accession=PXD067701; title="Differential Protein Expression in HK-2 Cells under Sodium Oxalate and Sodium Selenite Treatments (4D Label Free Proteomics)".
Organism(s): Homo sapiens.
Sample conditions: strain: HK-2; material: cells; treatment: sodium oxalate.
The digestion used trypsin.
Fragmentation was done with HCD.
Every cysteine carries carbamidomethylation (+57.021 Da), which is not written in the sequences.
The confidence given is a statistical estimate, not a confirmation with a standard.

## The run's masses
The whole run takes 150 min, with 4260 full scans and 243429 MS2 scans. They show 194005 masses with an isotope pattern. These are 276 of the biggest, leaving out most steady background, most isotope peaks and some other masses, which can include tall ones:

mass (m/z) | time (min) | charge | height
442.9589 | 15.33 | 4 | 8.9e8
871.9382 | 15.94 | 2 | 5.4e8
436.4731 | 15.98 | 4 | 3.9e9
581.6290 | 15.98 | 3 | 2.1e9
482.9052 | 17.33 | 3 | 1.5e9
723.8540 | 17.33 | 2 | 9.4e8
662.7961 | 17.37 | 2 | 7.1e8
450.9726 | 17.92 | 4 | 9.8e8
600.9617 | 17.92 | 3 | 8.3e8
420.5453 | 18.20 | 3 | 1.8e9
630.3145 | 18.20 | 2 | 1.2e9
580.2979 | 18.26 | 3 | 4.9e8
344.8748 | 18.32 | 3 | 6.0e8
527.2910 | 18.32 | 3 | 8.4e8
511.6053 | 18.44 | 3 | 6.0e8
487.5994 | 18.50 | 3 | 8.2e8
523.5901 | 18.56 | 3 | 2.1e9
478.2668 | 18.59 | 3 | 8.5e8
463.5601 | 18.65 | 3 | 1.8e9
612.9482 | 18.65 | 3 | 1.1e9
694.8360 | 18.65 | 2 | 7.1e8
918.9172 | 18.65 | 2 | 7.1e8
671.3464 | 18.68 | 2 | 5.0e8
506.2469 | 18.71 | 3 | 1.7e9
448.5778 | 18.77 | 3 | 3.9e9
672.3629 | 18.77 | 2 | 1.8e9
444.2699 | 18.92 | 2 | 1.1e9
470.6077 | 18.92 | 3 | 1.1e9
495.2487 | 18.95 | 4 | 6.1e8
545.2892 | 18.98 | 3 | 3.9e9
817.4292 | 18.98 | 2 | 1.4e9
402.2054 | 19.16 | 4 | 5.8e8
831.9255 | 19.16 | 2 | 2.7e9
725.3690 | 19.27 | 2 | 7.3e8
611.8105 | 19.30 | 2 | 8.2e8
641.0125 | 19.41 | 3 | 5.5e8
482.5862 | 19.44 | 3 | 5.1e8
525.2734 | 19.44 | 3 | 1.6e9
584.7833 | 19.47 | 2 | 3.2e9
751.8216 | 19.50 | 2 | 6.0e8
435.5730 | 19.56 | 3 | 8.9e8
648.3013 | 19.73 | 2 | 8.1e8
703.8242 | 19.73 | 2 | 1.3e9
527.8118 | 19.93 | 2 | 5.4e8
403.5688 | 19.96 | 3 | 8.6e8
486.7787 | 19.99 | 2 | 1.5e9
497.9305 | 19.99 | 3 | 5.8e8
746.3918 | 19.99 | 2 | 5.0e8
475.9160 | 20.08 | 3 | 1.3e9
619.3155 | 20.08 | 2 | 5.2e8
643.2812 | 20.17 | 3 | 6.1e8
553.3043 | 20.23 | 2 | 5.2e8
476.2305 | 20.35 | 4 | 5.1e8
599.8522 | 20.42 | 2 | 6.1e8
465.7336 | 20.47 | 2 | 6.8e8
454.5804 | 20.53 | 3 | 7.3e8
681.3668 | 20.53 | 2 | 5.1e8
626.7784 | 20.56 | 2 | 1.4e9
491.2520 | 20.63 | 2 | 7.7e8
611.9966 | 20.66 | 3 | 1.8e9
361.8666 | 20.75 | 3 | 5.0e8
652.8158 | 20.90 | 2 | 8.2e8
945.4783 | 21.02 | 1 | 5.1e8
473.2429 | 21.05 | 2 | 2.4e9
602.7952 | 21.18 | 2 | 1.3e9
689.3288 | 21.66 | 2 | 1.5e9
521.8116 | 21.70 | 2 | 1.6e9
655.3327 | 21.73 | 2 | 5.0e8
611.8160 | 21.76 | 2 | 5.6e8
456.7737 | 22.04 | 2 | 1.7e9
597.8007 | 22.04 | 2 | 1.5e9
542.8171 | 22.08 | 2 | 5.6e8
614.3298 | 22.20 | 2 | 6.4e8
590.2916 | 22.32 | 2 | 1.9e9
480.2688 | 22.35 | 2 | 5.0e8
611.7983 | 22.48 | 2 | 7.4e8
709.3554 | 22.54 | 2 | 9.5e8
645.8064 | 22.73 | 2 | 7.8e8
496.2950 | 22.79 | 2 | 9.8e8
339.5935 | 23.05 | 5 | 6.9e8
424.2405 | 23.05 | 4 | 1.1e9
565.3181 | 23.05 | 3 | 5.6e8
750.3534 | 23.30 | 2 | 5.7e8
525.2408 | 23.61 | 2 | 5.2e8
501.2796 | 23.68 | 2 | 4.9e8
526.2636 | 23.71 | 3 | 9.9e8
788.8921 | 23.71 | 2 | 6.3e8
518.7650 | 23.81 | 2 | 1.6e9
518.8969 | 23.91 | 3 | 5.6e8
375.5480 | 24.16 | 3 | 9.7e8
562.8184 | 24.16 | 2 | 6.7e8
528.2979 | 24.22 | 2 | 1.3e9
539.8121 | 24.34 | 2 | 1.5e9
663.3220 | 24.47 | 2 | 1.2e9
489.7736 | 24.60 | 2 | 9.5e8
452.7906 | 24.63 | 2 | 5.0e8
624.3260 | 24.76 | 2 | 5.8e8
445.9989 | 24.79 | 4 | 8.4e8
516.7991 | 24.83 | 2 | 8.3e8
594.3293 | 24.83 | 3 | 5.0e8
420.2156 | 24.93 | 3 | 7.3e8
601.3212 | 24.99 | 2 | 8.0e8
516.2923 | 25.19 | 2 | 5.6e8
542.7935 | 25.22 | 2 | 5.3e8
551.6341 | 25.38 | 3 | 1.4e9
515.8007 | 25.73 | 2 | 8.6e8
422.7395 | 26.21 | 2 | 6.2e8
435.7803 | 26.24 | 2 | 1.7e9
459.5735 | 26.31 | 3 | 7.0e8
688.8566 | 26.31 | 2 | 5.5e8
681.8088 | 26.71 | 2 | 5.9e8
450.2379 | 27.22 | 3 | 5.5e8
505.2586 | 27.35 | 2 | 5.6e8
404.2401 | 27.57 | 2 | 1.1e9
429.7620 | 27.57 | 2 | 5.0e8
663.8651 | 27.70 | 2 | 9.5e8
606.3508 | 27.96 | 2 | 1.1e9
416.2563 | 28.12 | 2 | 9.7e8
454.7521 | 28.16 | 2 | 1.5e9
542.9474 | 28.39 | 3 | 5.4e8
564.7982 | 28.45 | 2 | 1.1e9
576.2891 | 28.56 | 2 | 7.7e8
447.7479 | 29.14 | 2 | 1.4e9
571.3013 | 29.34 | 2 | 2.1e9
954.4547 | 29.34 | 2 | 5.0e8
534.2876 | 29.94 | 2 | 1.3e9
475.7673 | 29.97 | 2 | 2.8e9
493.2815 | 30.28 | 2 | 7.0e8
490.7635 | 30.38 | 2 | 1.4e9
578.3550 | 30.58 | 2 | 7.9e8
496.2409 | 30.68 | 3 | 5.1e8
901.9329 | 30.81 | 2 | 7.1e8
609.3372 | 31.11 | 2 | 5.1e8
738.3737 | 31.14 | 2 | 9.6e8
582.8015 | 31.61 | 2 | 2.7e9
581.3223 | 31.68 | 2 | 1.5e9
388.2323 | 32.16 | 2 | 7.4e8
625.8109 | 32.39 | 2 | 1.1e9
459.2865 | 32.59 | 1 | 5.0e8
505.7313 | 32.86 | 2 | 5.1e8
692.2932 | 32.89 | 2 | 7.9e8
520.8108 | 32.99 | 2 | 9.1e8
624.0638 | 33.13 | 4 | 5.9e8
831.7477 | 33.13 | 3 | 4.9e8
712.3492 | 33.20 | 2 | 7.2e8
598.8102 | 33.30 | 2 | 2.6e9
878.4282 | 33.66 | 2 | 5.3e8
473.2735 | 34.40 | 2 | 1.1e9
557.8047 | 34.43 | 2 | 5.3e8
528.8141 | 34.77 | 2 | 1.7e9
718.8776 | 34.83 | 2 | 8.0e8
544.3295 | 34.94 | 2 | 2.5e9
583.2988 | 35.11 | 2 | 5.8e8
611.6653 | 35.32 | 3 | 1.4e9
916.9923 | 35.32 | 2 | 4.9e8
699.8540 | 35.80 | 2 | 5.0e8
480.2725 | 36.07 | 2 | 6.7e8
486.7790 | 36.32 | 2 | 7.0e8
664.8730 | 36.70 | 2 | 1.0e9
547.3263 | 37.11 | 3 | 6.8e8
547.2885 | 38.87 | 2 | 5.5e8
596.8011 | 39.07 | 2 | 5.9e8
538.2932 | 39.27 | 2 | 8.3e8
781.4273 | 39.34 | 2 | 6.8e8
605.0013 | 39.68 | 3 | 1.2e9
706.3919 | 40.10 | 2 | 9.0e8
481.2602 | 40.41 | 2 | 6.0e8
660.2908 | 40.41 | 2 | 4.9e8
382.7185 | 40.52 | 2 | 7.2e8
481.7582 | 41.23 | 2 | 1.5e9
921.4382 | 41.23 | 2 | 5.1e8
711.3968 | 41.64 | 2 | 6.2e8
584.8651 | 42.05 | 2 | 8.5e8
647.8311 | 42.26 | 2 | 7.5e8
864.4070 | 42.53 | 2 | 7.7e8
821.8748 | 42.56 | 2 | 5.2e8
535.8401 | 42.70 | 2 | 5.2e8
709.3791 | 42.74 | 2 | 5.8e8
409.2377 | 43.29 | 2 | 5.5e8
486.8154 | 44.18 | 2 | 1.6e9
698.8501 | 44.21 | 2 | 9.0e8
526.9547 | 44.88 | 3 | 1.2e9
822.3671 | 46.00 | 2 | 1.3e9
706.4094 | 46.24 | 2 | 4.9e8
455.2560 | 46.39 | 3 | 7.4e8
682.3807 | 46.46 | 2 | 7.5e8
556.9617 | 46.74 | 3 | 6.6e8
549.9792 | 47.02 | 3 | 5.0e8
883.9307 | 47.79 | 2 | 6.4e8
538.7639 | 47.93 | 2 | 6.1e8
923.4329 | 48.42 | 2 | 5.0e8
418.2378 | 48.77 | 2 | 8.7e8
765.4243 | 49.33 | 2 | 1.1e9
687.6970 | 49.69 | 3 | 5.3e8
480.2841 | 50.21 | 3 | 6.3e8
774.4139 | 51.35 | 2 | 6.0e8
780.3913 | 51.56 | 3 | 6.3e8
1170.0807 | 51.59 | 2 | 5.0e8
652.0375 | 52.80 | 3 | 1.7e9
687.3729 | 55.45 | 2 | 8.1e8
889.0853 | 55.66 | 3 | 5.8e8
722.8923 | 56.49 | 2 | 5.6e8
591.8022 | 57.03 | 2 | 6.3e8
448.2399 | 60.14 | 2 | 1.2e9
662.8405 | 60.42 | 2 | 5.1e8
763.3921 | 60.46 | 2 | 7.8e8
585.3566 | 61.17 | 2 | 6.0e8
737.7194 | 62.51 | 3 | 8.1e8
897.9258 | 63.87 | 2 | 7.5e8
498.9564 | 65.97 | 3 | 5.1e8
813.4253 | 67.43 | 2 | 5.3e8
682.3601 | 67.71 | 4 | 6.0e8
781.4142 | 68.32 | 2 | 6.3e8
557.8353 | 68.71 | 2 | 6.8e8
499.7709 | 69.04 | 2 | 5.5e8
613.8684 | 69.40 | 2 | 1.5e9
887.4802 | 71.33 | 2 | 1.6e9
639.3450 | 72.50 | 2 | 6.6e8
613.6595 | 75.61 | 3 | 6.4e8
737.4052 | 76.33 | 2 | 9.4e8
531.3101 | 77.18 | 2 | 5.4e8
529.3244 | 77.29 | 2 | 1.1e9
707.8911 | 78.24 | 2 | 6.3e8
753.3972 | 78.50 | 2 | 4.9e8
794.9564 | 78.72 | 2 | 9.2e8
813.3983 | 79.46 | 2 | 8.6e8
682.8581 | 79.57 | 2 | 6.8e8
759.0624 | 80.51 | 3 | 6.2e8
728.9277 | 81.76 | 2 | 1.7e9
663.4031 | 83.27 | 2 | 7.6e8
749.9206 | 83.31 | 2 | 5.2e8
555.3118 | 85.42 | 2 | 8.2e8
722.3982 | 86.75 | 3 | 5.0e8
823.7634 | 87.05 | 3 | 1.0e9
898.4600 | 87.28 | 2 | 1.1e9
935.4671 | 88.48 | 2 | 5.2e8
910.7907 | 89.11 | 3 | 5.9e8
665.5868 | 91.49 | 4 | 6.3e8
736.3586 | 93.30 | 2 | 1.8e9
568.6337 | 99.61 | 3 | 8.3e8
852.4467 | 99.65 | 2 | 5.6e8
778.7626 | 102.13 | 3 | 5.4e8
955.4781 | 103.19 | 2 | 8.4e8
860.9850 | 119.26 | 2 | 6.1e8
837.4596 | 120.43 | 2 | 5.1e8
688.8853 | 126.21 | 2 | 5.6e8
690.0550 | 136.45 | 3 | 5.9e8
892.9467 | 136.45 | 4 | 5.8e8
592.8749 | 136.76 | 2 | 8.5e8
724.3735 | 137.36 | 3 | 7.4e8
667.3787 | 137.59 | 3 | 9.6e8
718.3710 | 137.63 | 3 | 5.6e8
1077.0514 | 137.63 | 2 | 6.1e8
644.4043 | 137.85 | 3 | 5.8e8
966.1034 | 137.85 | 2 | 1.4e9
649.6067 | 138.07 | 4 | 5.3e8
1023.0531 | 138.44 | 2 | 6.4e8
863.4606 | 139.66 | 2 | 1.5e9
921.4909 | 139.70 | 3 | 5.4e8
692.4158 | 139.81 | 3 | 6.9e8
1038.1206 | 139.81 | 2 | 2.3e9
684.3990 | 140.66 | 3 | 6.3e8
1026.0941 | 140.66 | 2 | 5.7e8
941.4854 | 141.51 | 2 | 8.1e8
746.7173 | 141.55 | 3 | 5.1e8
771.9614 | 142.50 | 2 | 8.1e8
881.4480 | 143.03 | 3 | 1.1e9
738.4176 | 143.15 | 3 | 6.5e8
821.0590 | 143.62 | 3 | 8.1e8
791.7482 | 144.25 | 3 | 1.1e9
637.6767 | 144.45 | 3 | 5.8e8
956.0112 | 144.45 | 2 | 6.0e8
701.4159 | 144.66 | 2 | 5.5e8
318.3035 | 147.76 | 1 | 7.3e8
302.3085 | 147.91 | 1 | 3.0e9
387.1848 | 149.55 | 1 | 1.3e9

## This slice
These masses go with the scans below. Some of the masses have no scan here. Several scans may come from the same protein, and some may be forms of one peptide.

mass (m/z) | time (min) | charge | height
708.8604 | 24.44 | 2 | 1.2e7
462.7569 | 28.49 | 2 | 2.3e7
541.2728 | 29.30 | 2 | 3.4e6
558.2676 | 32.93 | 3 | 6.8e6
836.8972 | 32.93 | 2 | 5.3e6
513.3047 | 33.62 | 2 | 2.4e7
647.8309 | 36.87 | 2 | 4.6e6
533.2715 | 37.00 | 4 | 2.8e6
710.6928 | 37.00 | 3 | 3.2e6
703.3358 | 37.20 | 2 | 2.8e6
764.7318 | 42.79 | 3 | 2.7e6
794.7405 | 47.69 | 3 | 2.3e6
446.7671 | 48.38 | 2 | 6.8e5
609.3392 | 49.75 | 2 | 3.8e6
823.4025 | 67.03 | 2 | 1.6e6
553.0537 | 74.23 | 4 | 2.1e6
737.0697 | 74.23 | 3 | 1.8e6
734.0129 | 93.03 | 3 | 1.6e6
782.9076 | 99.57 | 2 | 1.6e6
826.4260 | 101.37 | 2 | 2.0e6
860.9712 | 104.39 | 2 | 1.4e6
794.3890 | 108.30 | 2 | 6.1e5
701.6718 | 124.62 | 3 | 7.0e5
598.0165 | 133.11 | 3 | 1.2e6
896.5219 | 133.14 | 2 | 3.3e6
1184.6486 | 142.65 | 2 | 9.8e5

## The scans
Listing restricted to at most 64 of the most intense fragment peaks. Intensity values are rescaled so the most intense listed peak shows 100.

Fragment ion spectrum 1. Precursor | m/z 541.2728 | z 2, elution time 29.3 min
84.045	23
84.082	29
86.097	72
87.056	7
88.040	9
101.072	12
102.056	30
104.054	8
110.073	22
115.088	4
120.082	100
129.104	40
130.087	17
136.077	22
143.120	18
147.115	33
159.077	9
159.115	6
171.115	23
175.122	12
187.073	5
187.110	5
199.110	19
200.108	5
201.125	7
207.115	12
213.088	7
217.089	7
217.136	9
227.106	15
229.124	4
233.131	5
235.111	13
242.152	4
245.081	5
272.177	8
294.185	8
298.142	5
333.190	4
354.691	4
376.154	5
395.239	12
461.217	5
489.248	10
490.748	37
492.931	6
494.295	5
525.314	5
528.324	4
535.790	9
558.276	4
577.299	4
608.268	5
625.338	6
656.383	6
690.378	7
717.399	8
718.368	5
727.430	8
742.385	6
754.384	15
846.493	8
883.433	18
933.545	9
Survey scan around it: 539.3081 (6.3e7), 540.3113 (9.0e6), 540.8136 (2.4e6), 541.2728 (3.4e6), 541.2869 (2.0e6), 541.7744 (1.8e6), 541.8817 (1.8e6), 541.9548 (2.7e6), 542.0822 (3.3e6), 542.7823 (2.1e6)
Candidate: TPEEMVTFK (99%)
Labelled peaks:
y1	147.115
y2	294.185
y5	625.338
y6	754.384
y7	883.433
y8++	490.748
b2	199.110
y1-H2O	129.104
y1-NH3	130.087
a2	171.115
imm. E-H2O	84.045
imm. K-NH3	84.082
imm. E	102.056
imm. M	104.054
imm. F	120.082

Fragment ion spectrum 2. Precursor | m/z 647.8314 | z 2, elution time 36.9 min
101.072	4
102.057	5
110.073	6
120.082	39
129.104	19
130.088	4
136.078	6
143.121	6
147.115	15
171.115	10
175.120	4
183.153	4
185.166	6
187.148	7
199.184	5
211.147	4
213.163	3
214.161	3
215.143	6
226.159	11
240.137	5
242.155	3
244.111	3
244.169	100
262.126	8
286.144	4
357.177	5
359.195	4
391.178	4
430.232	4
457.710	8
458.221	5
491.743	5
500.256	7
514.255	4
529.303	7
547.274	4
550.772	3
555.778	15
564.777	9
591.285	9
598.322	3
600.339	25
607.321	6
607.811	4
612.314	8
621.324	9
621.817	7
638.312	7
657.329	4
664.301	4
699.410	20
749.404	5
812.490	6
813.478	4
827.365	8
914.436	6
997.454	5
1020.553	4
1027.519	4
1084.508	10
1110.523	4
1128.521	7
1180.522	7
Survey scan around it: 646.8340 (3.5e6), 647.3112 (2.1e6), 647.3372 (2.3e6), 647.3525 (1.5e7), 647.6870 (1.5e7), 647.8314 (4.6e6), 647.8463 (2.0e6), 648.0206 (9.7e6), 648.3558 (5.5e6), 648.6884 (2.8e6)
Candidate: LPSAVYCIEDK (85%)
Labelled peaks:
y1	147.115
y3	391.178
y5	664.301
y6	827.365
y8	997.454
y9	1084.508
y10++	591.285
b2	211.147
y1-H2O	129.104
y1-NH3	130.088
a2	183.153
imm. E	102.057
imm. Y	136.078

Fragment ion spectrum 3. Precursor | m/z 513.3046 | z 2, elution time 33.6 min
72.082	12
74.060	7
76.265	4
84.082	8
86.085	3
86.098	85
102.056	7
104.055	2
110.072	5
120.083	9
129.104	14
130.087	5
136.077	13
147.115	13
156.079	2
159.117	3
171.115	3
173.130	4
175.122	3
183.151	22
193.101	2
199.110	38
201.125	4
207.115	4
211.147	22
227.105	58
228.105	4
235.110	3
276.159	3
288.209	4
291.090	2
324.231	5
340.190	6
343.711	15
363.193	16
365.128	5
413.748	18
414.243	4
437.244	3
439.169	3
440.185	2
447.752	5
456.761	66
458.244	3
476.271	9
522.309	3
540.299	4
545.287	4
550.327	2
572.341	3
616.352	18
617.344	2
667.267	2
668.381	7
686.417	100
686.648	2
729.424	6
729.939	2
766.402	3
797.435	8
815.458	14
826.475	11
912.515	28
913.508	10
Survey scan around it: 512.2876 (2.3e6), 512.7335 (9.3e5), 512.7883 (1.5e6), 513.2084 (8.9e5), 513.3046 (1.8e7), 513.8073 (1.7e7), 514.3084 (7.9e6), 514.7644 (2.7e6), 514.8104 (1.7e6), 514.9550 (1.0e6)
Candidate: IPEIPESIK (90%) / IPEPIESIK (10%)
Labelled peaks for the first candidate:
y1	147.115
y4	476.271
y6	686.417
y6++	343.711
y7	815.458
y8	912.515
y8++	456.761
b2	211.147
b3	340.190
b5	550.327
b7	766.402
y1-H2O	129.104
y1-NH3	130.087
y7-H2O	797.435
y8-H2O++	447.752
a2	183.151
internal-SI-CO	173.130
internal-PE-CO	199.110
internal-SI	201.125
internal-PE	227.105
internal-PEIP	437.244
imm. K-NH3	84.082
imm. L/I	86.098
imm. E	102.056

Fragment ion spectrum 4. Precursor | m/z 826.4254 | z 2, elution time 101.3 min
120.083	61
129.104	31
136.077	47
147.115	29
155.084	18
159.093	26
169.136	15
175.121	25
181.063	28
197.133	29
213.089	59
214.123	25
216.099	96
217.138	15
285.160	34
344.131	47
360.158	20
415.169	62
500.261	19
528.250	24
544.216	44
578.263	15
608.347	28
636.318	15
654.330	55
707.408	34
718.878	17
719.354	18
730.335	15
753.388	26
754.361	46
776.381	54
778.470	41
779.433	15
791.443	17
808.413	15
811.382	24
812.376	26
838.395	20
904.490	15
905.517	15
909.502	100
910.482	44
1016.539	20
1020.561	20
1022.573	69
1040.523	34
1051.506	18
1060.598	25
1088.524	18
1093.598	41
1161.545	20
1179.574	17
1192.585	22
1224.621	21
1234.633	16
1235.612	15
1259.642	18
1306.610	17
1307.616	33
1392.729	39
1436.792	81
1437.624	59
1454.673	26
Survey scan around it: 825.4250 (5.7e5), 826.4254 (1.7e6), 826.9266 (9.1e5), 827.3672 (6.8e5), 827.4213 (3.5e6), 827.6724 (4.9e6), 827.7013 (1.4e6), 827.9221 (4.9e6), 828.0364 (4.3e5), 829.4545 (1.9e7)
Candidate: SQPDMAIMAVNTFVK (99%)
Labelled peaks:
y1	147.115
y5	608.347
y6	707.408
y8	909.502
y9	1022.573
y10	1093.598
y13++	718.878
b2	216.099
y1-H2O	129.104
a3	285.160
internal-PDM	344.131
internal-PDMA	415.169
internal-PDMAI	528.250
imm. F	120.083

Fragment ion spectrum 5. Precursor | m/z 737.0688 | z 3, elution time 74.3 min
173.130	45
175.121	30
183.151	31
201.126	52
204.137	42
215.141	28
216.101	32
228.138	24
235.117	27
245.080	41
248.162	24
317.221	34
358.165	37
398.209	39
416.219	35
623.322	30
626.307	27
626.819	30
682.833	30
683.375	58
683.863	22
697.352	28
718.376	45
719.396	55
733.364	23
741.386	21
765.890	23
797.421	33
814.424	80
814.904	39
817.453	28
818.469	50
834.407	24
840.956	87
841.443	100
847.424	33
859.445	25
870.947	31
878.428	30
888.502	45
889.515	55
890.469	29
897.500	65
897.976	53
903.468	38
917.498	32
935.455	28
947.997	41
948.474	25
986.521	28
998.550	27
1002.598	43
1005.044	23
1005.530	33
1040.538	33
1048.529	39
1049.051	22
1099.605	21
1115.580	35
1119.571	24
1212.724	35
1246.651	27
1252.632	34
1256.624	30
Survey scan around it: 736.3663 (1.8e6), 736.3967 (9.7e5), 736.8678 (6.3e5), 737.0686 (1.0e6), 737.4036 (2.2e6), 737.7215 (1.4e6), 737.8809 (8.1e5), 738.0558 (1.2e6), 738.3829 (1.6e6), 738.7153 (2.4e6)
Candidate: LSNTLSLDIHENHSFALLGK (99%)
Labelled peaks:
y2	204.137
y3	317.221
y10	1115.580
y11	1252.632
y11++	626.819
y12++	683.375
y14++	797.421
y17++	947.997
y18++	1005.044
y19++	1048.529
b2	201.126
b4	416.219
b4-H2O	398.209
a2	173.130

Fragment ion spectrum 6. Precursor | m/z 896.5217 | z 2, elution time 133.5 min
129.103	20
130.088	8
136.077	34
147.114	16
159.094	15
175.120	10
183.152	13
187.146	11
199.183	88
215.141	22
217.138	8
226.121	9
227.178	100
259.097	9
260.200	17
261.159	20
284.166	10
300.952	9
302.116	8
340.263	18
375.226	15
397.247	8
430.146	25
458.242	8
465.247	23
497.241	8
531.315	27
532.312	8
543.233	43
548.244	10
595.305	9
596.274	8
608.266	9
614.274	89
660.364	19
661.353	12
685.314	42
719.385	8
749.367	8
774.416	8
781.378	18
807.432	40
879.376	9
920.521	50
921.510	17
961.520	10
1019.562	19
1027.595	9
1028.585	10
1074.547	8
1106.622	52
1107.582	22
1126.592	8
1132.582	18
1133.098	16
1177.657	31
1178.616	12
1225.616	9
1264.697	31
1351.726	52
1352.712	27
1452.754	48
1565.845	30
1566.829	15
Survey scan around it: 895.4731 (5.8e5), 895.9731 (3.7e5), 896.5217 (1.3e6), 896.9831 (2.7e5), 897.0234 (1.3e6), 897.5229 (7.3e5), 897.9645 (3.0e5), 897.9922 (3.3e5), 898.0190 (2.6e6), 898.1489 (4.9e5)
Candidate: LILTSSASVIFEGVDIK (99%)
Labelled peaks:
y1	147.114
y2	260.200
y3	375.226
y5	531.315
y6	660.364
y7	807.432
y8	920.521
y10	1106.622
y11	1177.657
y12	1264.697
y13	1351.726
y14	1452.754
y15	1565.845
b2	227.178
b3	340.263
y1-H2O	129.103
y1-NH3	130.088
y15-H2O++	774.416
a2	199.183
internal-LT-CO	187.146
internal-LT	215.141

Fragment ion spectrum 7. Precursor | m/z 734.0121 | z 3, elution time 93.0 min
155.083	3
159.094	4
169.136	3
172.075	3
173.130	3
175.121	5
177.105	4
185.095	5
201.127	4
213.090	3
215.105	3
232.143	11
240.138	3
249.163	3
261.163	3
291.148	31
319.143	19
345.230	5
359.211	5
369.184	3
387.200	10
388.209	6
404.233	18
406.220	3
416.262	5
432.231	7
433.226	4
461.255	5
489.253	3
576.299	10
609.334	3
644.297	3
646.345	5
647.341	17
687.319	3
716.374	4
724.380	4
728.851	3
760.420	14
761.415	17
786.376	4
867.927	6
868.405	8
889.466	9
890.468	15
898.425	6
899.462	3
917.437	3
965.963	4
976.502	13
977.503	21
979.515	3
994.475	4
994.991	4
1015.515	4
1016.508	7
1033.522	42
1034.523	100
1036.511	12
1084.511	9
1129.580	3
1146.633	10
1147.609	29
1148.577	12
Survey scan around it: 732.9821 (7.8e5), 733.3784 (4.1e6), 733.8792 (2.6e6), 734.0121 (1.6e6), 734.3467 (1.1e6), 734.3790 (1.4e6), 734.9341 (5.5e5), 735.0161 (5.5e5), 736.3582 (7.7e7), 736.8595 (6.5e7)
Candidate: DPGPVYDCLVWHDGEVWR (90%)
Labelled peaks:
y1	175.121
y5	646.345
y7	898.425
y8	1084.511
y11++	728.851
y14++	917.437
y15++	965.963
y16++	994.475
b2	213.090
a2	185.095
imm. W	159.094

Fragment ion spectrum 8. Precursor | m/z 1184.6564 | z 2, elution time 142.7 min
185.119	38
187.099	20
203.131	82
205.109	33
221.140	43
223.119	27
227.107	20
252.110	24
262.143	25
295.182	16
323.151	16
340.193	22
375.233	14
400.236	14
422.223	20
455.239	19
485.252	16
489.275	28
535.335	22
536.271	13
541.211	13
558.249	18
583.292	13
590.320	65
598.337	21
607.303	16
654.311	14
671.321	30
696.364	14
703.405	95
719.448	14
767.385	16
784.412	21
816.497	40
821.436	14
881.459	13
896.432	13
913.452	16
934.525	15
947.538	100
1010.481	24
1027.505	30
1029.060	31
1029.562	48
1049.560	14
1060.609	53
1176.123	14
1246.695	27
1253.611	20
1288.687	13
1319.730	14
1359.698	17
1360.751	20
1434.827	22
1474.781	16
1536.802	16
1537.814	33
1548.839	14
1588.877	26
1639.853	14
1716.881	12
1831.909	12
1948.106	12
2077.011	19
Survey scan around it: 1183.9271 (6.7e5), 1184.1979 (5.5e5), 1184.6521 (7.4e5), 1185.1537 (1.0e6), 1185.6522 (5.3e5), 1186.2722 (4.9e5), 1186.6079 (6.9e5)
Candidate: HNAVNATLIDSWVDIAIFQLK (90%)
Labelled peaks:
y4	535.335
y6	719.448
y8	947.538
y11	1319.730
b2	252.110
b3	323.151
b4	422.223
b5	536.271
b6	607.303
b8	821.436
b9	934.525
b10	1049.560
parent-NH3++	1176.123

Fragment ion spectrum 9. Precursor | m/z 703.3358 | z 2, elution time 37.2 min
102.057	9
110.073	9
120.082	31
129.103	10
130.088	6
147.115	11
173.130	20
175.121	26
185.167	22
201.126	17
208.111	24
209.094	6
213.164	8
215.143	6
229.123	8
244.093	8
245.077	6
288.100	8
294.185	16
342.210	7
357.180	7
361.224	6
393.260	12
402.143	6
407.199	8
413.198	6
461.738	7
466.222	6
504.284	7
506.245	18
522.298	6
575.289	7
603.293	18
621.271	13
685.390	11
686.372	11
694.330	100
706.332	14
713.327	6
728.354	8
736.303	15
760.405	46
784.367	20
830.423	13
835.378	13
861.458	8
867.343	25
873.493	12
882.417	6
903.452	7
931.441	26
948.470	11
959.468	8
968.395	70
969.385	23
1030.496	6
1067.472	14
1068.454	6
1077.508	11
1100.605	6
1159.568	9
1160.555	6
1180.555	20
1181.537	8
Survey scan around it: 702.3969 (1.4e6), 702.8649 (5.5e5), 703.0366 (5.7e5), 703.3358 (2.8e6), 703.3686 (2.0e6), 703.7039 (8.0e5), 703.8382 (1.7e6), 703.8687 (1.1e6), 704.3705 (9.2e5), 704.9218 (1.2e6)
Candidate: QPLVTMDDAMER (99%)
Labelled peaks:
y1	175.121
y4	506.245
y5	621.271
y6	736.303
y7	867.343
y8	968.395
y9	1067.472
y10	1180.555
b2-H2O	208.111
b2-NH3	209.094
b5-NH3	522.298
b8-H2O	882.417
parent-H2O++	694.330
imm. E	102.057

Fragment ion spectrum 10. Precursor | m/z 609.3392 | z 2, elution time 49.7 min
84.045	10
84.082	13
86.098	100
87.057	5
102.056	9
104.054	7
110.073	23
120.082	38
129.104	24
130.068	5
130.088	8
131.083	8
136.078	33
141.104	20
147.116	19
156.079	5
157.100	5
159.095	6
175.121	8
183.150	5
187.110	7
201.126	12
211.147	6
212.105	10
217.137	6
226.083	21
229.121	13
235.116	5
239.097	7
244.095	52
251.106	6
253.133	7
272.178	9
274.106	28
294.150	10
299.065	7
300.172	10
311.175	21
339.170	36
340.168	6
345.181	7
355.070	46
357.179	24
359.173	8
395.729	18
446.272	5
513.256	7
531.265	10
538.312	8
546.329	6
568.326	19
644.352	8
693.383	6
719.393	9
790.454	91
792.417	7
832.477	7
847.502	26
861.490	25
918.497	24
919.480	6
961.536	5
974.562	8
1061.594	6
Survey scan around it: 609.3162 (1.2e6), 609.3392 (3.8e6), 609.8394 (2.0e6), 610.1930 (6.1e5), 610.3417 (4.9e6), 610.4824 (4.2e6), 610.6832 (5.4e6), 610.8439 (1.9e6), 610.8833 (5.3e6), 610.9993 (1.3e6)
Candidate: ENLAPFNTALK (99%)
Labelled peaks:
y1	147.116
y5	546.329
y7	790.454
y7++	395.729
y8	861.490
y9	974.562
b2	244.095
b3	357.179
y1-H2O	129.104
y1-NH3	130.088
b2-H2O	226.083
b3-H2O	339.170
a1	102.056
internal-PFN	359.173
imm. E-H2O	84.045
imm. K-NH3	84.082
imm. L/I	86.098
imm. N	87.057
imm. F	120.082

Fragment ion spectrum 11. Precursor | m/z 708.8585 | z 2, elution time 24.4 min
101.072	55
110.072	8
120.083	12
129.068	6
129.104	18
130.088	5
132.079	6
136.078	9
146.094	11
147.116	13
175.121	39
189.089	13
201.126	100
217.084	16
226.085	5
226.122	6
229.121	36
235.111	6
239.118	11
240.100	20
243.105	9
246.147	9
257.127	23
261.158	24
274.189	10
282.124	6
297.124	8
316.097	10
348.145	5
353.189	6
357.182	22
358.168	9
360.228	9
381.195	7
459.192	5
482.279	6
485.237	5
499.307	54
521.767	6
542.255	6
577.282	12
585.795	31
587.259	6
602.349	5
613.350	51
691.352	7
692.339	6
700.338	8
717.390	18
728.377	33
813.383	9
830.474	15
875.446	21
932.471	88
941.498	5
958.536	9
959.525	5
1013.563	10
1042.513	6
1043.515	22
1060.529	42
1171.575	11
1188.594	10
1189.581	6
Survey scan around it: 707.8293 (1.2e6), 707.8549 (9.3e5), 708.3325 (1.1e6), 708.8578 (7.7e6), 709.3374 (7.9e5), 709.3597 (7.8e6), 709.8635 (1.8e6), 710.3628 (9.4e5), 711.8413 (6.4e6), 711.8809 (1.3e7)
Candidate: DIQQGFDNPQVR (99%)
Labelled peaks:
y1	175.121
y2	274.189
y4	499.307
y5	613.350
y6	728.377
y7	875.446
y8	932.471
y9	1060.529
y10	1188.594
b2	229.121
b3	357.182
b4	485.237
y4-NH3	482.279
y9-H2O	1042.513
y9-NH3	1043.515
y9-H2O++	521.767
y10-NH3	1171.575
y10-H2O++	585.795
a2	201.126
parent-NH3++	700.338
internal-PQ	226.122
internal-QQ	257.127
imm. Q	101.072
imm. F	120.083

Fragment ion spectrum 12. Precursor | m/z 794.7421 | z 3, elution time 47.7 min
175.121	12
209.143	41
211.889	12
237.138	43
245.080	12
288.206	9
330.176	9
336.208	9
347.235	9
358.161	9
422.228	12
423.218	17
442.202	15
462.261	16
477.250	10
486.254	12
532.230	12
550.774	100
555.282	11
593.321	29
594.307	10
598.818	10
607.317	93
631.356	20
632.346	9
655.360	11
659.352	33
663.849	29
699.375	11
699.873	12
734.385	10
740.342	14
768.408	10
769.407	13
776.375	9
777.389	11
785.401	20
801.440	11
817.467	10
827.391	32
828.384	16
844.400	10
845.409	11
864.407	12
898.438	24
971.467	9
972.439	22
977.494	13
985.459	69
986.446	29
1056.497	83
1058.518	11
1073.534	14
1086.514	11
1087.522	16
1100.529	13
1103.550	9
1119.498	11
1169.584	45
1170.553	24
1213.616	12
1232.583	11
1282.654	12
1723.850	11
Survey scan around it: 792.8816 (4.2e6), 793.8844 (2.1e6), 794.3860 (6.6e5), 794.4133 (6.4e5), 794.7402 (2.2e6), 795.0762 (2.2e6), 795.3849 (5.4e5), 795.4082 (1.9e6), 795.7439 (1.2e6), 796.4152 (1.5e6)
Candidate: HVVWHPSQELLASASYDDTVK (99%)
Labelled peaks:
y3	347.235
y4	462.261
y6	740.342
y7	827.391
y8	898.438
y9	985.459
y10	1056.497
y11	1169.584
y12	1282.654
y16	1723.850
y19++	1073.534
b2	237.138
b3	336.208
b5	659.352
b5++	330.176
b7++	422.228
b8	971.467
b8++	486.254
b9	1100.529
b9++	550.774
b10	1213.616
b10++	607.317
b11++	663.849
b12++	699.375
b8-H2O++	477.250
b13-NH3++	734.385
b14-H2O++	769.407
a2	209.143
a5	631.356
internal-VWH	423.218
internal-PSQEL	555.282
b12++ 13C	699.873

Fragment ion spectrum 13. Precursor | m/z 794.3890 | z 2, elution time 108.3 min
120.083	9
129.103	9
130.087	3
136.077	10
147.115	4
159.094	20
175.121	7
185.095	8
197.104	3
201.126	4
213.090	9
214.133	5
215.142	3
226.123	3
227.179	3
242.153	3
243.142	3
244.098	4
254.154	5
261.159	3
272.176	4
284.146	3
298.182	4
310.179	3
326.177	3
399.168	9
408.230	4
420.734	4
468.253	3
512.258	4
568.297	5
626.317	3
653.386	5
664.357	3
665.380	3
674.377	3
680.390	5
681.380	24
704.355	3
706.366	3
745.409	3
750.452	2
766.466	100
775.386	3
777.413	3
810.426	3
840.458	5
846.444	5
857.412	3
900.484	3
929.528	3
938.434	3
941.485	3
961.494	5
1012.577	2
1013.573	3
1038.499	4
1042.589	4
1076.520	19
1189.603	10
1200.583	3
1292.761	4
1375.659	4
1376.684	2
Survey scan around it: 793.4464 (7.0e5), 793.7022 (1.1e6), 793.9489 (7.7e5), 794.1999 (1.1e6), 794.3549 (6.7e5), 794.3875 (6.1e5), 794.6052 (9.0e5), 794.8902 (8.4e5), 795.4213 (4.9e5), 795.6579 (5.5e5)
Candidate: DPWLDDTAAWIER (99%)
Labelled peaks:
y1	175.121
y5	674.377
y6	745.409
y7	846.444
y8	961.494
y9	1076.520
y10	1189.603
y11	1375.659
b2	213.090
b3	399.168
b4	512.258
a2	185.095
imm. W	159.094

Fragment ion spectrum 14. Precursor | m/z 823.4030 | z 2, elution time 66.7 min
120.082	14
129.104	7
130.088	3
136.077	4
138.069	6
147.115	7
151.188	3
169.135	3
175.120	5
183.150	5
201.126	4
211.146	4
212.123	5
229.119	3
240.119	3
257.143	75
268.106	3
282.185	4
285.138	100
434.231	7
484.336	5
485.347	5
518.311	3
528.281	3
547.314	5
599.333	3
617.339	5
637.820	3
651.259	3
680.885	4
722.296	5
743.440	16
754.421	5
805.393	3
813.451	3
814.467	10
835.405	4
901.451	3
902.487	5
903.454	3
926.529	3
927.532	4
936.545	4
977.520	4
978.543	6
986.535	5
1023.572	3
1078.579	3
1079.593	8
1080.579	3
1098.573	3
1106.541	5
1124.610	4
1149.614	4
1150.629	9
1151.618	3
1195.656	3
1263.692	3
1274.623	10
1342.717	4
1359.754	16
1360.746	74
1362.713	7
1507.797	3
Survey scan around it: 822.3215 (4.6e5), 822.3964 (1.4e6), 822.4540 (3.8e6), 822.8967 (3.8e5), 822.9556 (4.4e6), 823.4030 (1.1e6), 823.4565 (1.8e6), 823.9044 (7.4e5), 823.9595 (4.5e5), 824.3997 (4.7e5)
Candidate: AWNPAGTLLASCGGDR (50%)
Labelled peaks:
y1	175.120
y6	651.259
y7	722.296
y11	1106.541
y13	1274.623
y13++	637.820
b2-H2O	240.119
b10-H2O	977.520

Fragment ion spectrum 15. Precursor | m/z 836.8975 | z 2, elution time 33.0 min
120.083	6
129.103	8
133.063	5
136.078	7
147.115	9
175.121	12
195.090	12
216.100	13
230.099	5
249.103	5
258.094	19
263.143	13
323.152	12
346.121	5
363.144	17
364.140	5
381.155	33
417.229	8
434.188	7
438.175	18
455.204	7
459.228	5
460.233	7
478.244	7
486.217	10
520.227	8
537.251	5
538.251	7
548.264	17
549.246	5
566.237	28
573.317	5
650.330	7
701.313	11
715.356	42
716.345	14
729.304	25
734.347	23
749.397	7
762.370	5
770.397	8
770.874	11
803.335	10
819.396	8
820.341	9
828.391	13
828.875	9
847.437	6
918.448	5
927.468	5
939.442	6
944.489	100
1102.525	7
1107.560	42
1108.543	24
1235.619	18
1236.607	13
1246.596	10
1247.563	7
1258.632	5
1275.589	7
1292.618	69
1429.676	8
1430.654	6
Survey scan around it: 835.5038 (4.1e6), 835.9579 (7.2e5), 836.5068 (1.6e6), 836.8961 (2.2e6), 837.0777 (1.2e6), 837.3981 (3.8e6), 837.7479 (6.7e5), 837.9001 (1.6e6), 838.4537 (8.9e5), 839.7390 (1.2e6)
Candidate: DQHGQYPIWMNQR (99%)
Labelled peaks:
y1	175.121
y3	417.229
y4	548.264
y5	734.347
y6	847.437
y7	944.489
y8	1107.560
y9	1235.619
y10	1292.618
y11	1429.676
y11++	715.356
b3	381.155
b4	438.175
b5	566.237
b6	729.304
b8	939.442
y7-NH3	927.468
y10-NH3	1275.589
y12-NH3++	770.874
b3-H2O	363.144
a2	216.100
a6	701.313
parent-NH3++	828.391
internal-HG	195.090
internal-QHG	323.152
internal-HGQY	486.217
imm. Y	136.078

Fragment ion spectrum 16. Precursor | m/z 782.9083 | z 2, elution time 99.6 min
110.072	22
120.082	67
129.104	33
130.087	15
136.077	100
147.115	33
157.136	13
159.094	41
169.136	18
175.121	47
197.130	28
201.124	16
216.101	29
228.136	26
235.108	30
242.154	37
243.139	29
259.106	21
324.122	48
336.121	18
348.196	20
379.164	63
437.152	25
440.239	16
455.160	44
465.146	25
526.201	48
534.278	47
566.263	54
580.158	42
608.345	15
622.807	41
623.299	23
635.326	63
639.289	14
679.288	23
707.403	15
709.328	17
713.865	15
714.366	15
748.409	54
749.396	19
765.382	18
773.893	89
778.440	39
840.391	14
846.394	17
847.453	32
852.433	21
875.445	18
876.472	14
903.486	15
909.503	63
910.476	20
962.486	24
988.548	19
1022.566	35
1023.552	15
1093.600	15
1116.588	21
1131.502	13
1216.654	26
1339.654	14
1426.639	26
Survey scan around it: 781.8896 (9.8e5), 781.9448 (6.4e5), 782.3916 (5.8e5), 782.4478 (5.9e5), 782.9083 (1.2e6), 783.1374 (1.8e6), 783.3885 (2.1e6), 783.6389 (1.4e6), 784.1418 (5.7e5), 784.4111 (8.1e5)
Against scan 4, the neutral mass is about 87.03 Da lighter. Shared peaks include that scan's y1, y5, y6, y8, y9 and y10.
Candidate: QPDMAIMAVNTFVK (99%)
Labelled peaks:
y1	147.115
y5	608.345
y6	707.403
y7	778.440
y8	909.503
y9	1022.566
y10	1093.600
y12	1339.654
y1-NH3	130.087
b3-NH3	324.122
b4-NH3	455.160
b5-NH3	526.201
b6-NH3	639.289
b8-H2O	840.391
parent-H2O++	773.893
imm. F	120.082

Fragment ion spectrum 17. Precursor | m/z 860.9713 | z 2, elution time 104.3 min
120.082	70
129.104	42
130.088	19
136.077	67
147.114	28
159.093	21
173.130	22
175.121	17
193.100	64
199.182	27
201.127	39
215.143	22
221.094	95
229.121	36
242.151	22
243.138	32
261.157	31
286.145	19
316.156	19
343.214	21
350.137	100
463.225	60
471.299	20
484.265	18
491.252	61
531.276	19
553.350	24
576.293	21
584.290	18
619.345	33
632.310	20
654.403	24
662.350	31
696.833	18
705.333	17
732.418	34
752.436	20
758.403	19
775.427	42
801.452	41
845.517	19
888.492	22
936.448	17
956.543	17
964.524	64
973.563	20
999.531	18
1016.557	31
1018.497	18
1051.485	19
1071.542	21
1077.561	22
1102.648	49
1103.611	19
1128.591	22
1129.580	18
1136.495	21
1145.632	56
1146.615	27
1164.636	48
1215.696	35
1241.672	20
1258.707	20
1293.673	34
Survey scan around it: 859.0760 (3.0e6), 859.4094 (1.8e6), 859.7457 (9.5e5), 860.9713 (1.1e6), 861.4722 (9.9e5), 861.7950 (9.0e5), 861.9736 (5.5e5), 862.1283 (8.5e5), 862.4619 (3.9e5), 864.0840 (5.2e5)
Candidate: KGEIFELKAELNSDK (90%)
Labelled peaks:
y1	147.114
y5	576.293
y6	705.333
y10	1146.615
y11	1293.673
b10	1145.632
b11	1258.707
y1-H2O	129.104
y1-NH3	130.088
y10-NH3	1129.580
b9-NH3	999.531
b10-NH3	1128.591
b11-NH3	1241.672
imm. F	120.082

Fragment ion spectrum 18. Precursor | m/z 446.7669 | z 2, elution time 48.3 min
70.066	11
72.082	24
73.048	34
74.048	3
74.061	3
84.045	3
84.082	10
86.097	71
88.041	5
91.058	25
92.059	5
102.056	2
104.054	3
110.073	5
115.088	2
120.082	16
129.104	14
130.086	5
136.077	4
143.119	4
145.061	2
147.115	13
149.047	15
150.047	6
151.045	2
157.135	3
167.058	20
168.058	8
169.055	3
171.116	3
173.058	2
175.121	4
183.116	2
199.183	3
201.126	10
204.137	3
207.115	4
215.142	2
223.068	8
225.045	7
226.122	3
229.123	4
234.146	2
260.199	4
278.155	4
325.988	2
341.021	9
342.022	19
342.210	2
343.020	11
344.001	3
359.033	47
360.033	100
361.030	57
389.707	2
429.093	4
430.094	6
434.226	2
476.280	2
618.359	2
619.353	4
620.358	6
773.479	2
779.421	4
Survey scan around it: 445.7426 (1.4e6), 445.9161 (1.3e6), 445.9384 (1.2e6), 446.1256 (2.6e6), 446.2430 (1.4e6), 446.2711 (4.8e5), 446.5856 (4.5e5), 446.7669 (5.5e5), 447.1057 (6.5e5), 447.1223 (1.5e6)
Candidate: LGFVTDLK (55%)
Labelled peaks:
y1	147.115
y2	260.199
y4	476.280
y7	779.421
b2	171.116
y1-H2O	129.104
y1-NH3	130.086
a2	143.119
imm. V	72.082
imm. T	74.061
imm. K-NH3	84.082
imm. L/I	86.097
imm. D	88.041
imm. F	120.082

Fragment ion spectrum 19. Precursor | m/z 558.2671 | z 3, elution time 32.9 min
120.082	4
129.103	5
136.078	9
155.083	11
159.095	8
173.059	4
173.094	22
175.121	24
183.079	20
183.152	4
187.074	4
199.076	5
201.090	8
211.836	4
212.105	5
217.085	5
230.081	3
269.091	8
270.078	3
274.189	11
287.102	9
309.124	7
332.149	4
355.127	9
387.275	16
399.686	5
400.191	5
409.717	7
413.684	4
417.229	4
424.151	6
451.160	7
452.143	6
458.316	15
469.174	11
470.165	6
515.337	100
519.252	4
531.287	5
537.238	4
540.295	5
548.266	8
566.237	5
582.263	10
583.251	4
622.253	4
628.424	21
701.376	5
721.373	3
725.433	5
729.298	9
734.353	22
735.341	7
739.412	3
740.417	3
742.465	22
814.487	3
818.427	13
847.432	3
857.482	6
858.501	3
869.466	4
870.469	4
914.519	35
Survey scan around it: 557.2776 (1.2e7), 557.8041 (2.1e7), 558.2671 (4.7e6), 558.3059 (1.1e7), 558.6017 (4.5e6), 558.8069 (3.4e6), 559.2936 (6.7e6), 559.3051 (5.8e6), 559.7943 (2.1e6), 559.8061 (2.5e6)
Same neutral mass as scan 15, in a different charge state and at about the same time. The peaks in common include that scan's b5, b6, y1, y3, y4, y5 and y6.
Candidate: DQHGQYPIWMNQR (99%)
Labelled peaks:
y1	175.121
y3	417.229
y4	548.266
y5	734.353
y6	847.432
b5	566.237
b6	729.298
b7++	413.684
y3-NH3	400.191
imm. Y	136.078
imm. W	159.095

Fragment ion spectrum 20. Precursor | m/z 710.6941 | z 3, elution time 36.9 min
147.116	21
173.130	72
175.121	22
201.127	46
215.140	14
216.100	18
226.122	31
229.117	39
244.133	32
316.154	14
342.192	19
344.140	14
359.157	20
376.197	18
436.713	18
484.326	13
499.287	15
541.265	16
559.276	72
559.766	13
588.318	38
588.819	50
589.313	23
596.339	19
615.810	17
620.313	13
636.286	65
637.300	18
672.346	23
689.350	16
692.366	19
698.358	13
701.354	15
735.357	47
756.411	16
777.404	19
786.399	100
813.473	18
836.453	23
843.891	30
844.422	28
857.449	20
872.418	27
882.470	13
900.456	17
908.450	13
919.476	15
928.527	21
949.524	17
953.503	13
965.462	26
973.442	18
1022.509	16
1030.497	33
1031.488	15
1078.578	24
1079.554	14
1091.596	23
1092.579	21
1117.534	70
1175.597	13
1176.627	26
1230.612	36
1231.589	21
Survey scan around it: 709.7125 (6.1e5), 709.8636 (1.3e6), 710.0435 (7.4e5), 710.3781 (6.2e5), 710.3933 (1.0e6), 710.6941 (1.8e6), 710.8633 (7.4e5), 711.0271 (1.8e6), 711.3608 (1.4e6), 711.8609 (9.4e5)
Candidate: SLDKDPMLLSGTHVMEGSGR (99%)
Labelled peaks:
y1	175.121
y4	376.197
y6	636.286
y7	735.357
y8	872.418
y8++	436.713
y9	973.442
y10	1030.497
y11	1117.534
y12	1230.612
y12++	615.810
y13++	672.346
y15++	786.399
y16++	843.891
y18++	965.462
b2	201.127
b3	316.154
b5	559.276
b8	900.456
b13++	698.358
y15-H2O++	777.404
b5-H2O	541.265
b13-H2O++	689.350
a2	173.130
internal-DK	244.133
internal-DKD	359.157

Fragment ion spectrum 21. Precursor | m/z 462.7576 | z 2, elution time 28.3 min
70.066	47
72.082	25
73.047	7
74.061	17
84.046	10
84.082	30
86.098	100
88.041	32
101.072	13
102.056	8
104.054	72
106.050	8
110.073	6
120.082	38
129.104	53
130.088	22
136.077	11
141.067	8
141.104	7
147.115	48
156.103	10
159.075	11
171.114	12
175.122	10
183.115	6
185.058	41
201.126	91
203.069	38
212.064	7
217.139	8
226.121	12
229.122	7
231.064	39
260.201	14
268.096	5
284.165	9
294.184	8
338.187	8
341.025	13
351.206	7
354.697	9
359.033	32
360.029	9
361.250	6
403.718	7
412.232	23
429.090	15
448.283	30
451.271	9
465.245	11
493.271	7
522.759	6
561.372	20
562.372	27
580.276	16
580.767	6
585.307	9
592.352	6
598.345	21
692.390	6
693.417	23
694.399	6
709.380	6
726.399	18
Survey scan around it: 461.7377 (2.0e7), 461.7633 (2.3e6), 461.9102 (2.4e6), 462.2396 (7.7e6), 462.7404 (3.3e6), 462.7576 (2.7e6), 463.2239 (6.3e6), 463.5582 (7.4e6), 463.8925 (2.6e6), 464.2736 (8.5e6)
Candidate: TPQFLYR (90%)
Labelled peaks:
y1	175.122
y2	338.187
y3	451.271
y4	598.345
y5	726.399
y6++	412.232
y5-NH3	709.380
y6-NH3++	403.718
a1	74.061
a2	171.114
imm. P	70.066
imm. Q-NH3	84.046
imm. L/I	86.098
imm. Q	101.072
imm. F	120.082
imm. Y	136.077

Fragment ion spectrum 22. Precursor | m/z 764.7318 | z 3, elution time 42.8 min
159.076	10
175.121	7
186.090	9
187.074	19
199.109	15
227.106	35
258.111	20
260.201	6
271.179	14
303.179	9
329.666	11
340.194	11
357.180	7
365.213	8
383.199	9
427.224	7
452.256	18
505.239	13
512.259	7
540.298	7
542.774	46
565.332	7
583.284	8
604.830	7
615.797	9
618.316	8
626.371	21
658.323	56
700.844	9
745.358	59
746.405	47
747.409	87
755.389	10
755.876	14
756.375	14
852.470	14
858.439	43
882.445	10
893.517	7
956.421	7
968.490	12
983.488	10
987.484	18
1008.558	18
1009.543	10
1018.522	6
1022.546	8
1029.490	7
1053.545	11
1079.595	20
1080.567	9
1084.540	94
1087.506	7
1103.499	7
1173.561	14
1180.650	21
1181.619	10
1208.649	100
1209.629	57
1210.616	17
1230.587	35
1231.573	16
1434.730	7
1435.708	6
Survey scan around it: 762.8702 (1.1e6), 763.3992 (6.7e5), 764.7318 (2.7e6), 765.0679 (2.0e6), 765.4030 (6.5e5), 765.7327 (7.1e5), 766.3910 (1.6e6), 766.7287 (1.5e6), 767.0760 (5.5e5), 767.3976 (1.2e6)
Candidate: GEAVLRPGLDAEPELSPEEQR (99%)
Labelled peaks:
y1	175.121
y2	303.179
y5	658.323
y5++	329.666
y6	745.358
y7	858.439
y8	987.484
y9	1084.540
y9++	542.774
y17++	968.490
y19++	1053.545
b2	187.074
b3	258.111
b4	357.180
b6	626.371
b9	893.517
b10	1008.558
b11	1079.595
b11++	540.298
b12	1208.649
b12++	604.830
b14	1434.730
b5-H2O	452.256
a2	159.076
a12	1180.650
internal-EP-CO	199.109
internal-EP	227.106
internal-PGLD	383.199
internal-PELS	427.224

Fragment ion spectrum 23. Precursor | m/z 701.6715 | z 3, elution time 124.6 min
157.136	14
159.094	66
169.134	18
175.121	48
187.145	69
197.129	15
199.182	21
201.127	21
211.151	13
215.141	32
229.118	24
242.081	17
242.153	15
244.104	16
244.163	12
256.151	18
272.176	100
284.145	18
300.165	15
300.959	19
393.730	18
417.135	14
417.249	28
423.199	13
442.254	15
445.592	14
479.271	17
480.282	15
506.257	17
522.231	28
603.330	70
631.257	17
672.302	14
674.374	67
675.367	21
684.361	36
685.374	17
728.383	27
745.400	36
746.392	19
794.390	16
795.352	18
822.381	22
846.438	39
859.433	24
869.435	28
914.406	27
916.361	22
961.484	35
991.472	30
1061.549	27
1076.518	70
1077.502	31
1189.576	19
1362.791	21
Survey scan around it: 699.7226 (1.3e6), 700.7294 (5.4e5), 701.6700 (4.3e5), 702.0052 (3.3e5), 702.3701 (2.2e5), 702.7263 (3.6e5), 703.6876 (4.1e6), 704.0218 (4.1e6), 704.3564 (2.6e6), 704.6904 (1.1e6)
Compared with scan 13, the neutral mass is about 515.23 Da heavier. Shared peaks include scan 13's y1, y5, y6, y7, y8 and y9. Shifted by that mass: that scan's b3 to 914.406 (b8 here).
Candidate: TLGEDDPWLDDTAAWIER (99%)
Labelled peaks:
y1	175.121
y3	417.249
y4	603.330
y5	674.374
y6	745.400
y7	846.438
y8	961.484
y9	1076.518
y10	1189.576
y13++	794.390
b2	215.141
b6	631.257
b8	914.406
y6-NH3	728.383
b2-H2O	197.129
a2	187.145
a3	244.163
internal-LD-CO	201.127
internal-LD	229.118
internal-PW	284.145
imm. W	159.094

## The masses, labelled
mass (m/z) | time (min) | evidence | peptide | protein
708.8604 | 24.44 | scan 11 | DIQQGFDNPQVR | NSDHL
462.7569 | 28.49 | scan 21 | TPQFLYR | DERL1
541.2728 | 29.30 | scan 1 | TPEEMVTFK | SART1
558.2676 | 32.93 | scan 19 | DQHGQYPIWMNQR | LLPH
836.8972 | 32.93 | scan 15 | DQHGQYPIWMNQR | LLPH
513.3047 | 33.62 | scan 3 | IPEIPESIK | SCRIB
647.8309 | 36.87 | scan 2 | LPSAVYCIEDK | SART1
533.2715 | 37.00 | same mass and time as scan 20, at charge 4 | SLDKDPMLLSGTHVMEGSGR | ATP2B4
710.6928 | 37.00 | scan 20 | SLDKDPMLLSGTHVMEGSGR | ATP2B4
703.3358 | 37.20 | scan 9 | QPLVTMDDAMER | NSDHL
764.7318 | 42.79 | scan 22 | GEAVLRPGLDAEPELSPEEQR | CHLSN
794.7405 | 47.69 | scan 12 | HVVWHPSQELLASASYDDTVK | CIAO1
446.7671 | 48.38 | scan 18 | LGFVTDLK (uncertain) | ATP2B4, if the peptide is right
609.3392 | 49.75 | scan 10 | ENLAPFNTALK | AIMP2
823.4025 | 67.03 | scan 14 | AWNPAGTLLASCGGDR (uncertain) | CIAO1, if the peptide is right
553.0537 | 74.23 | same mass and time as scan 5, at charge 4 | LSNTLSLDIHENHSFALLGK | TPP2
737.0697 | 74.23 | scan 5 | LSNTLSLDIHENHSFALLGK | TPP2
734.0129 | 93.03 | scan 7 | DPGPVYDCLVWHDGEVWR | TPP2
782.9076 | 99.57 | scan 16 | QPDMAIMAVNTFVK | AP1B1
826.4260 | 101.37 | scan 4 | SQPDMAIMAVNTFVK | AP1B1
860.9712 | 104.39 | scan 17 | KGEIFELKAELNSDK | AP1B1
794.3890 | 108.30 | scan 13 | DPWLDDTAAWIER | SART1
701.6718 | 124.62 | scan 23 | TLGEDDPWLDDTAAWIER | SART1
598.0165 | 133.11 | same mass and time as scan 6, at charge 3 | LILTSSASVIFEGVDIK | NSDHL
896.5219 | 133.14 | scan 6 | LILTSSASVIFEGVDIK | NSDHL
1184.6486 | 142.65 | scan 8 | HNAVNATLIDSWVDIAIFQLK | AIMP2

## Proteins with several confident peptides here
- Scans 1, 2, 13 and 23: 4 peptides of U4/U6.U5 tri-snRNP-associated protein 1 (SART1, O43290). These scans cover residues 189-206, 392-400 and 668-678 of its 800 residues.
- Scans 4, 16 and 17: 3 peptides of AP-1 complex subunit beta-1 (AP1B1, Q10567). These scans cover residues 12-26 and 79-93 of its 949 residues.
- Scans 5 and 7: 2 peptides of Tripeptidyl-peptidase 2 (TPP2, P29144). These scans cover residues 190-207 and 914-933 of its 1249 residues.
- Scans 6, 9 and 11: 3 peptides of Sterol-4-alpha-carboxylate 3-dehydrogenase, decarboxylating (NSDHL, Q15738). These scans cover residues 68-79, 140-156 and 350-361 of its 373 residues.
- Scans 8 and 10: 2 peptides of Aminoacyl tRNA synthase complex-interacting multifunctional protein 2 (AIMP2, Q13155). These scans cover residues 225-245 and 307-317 of its 320 residues.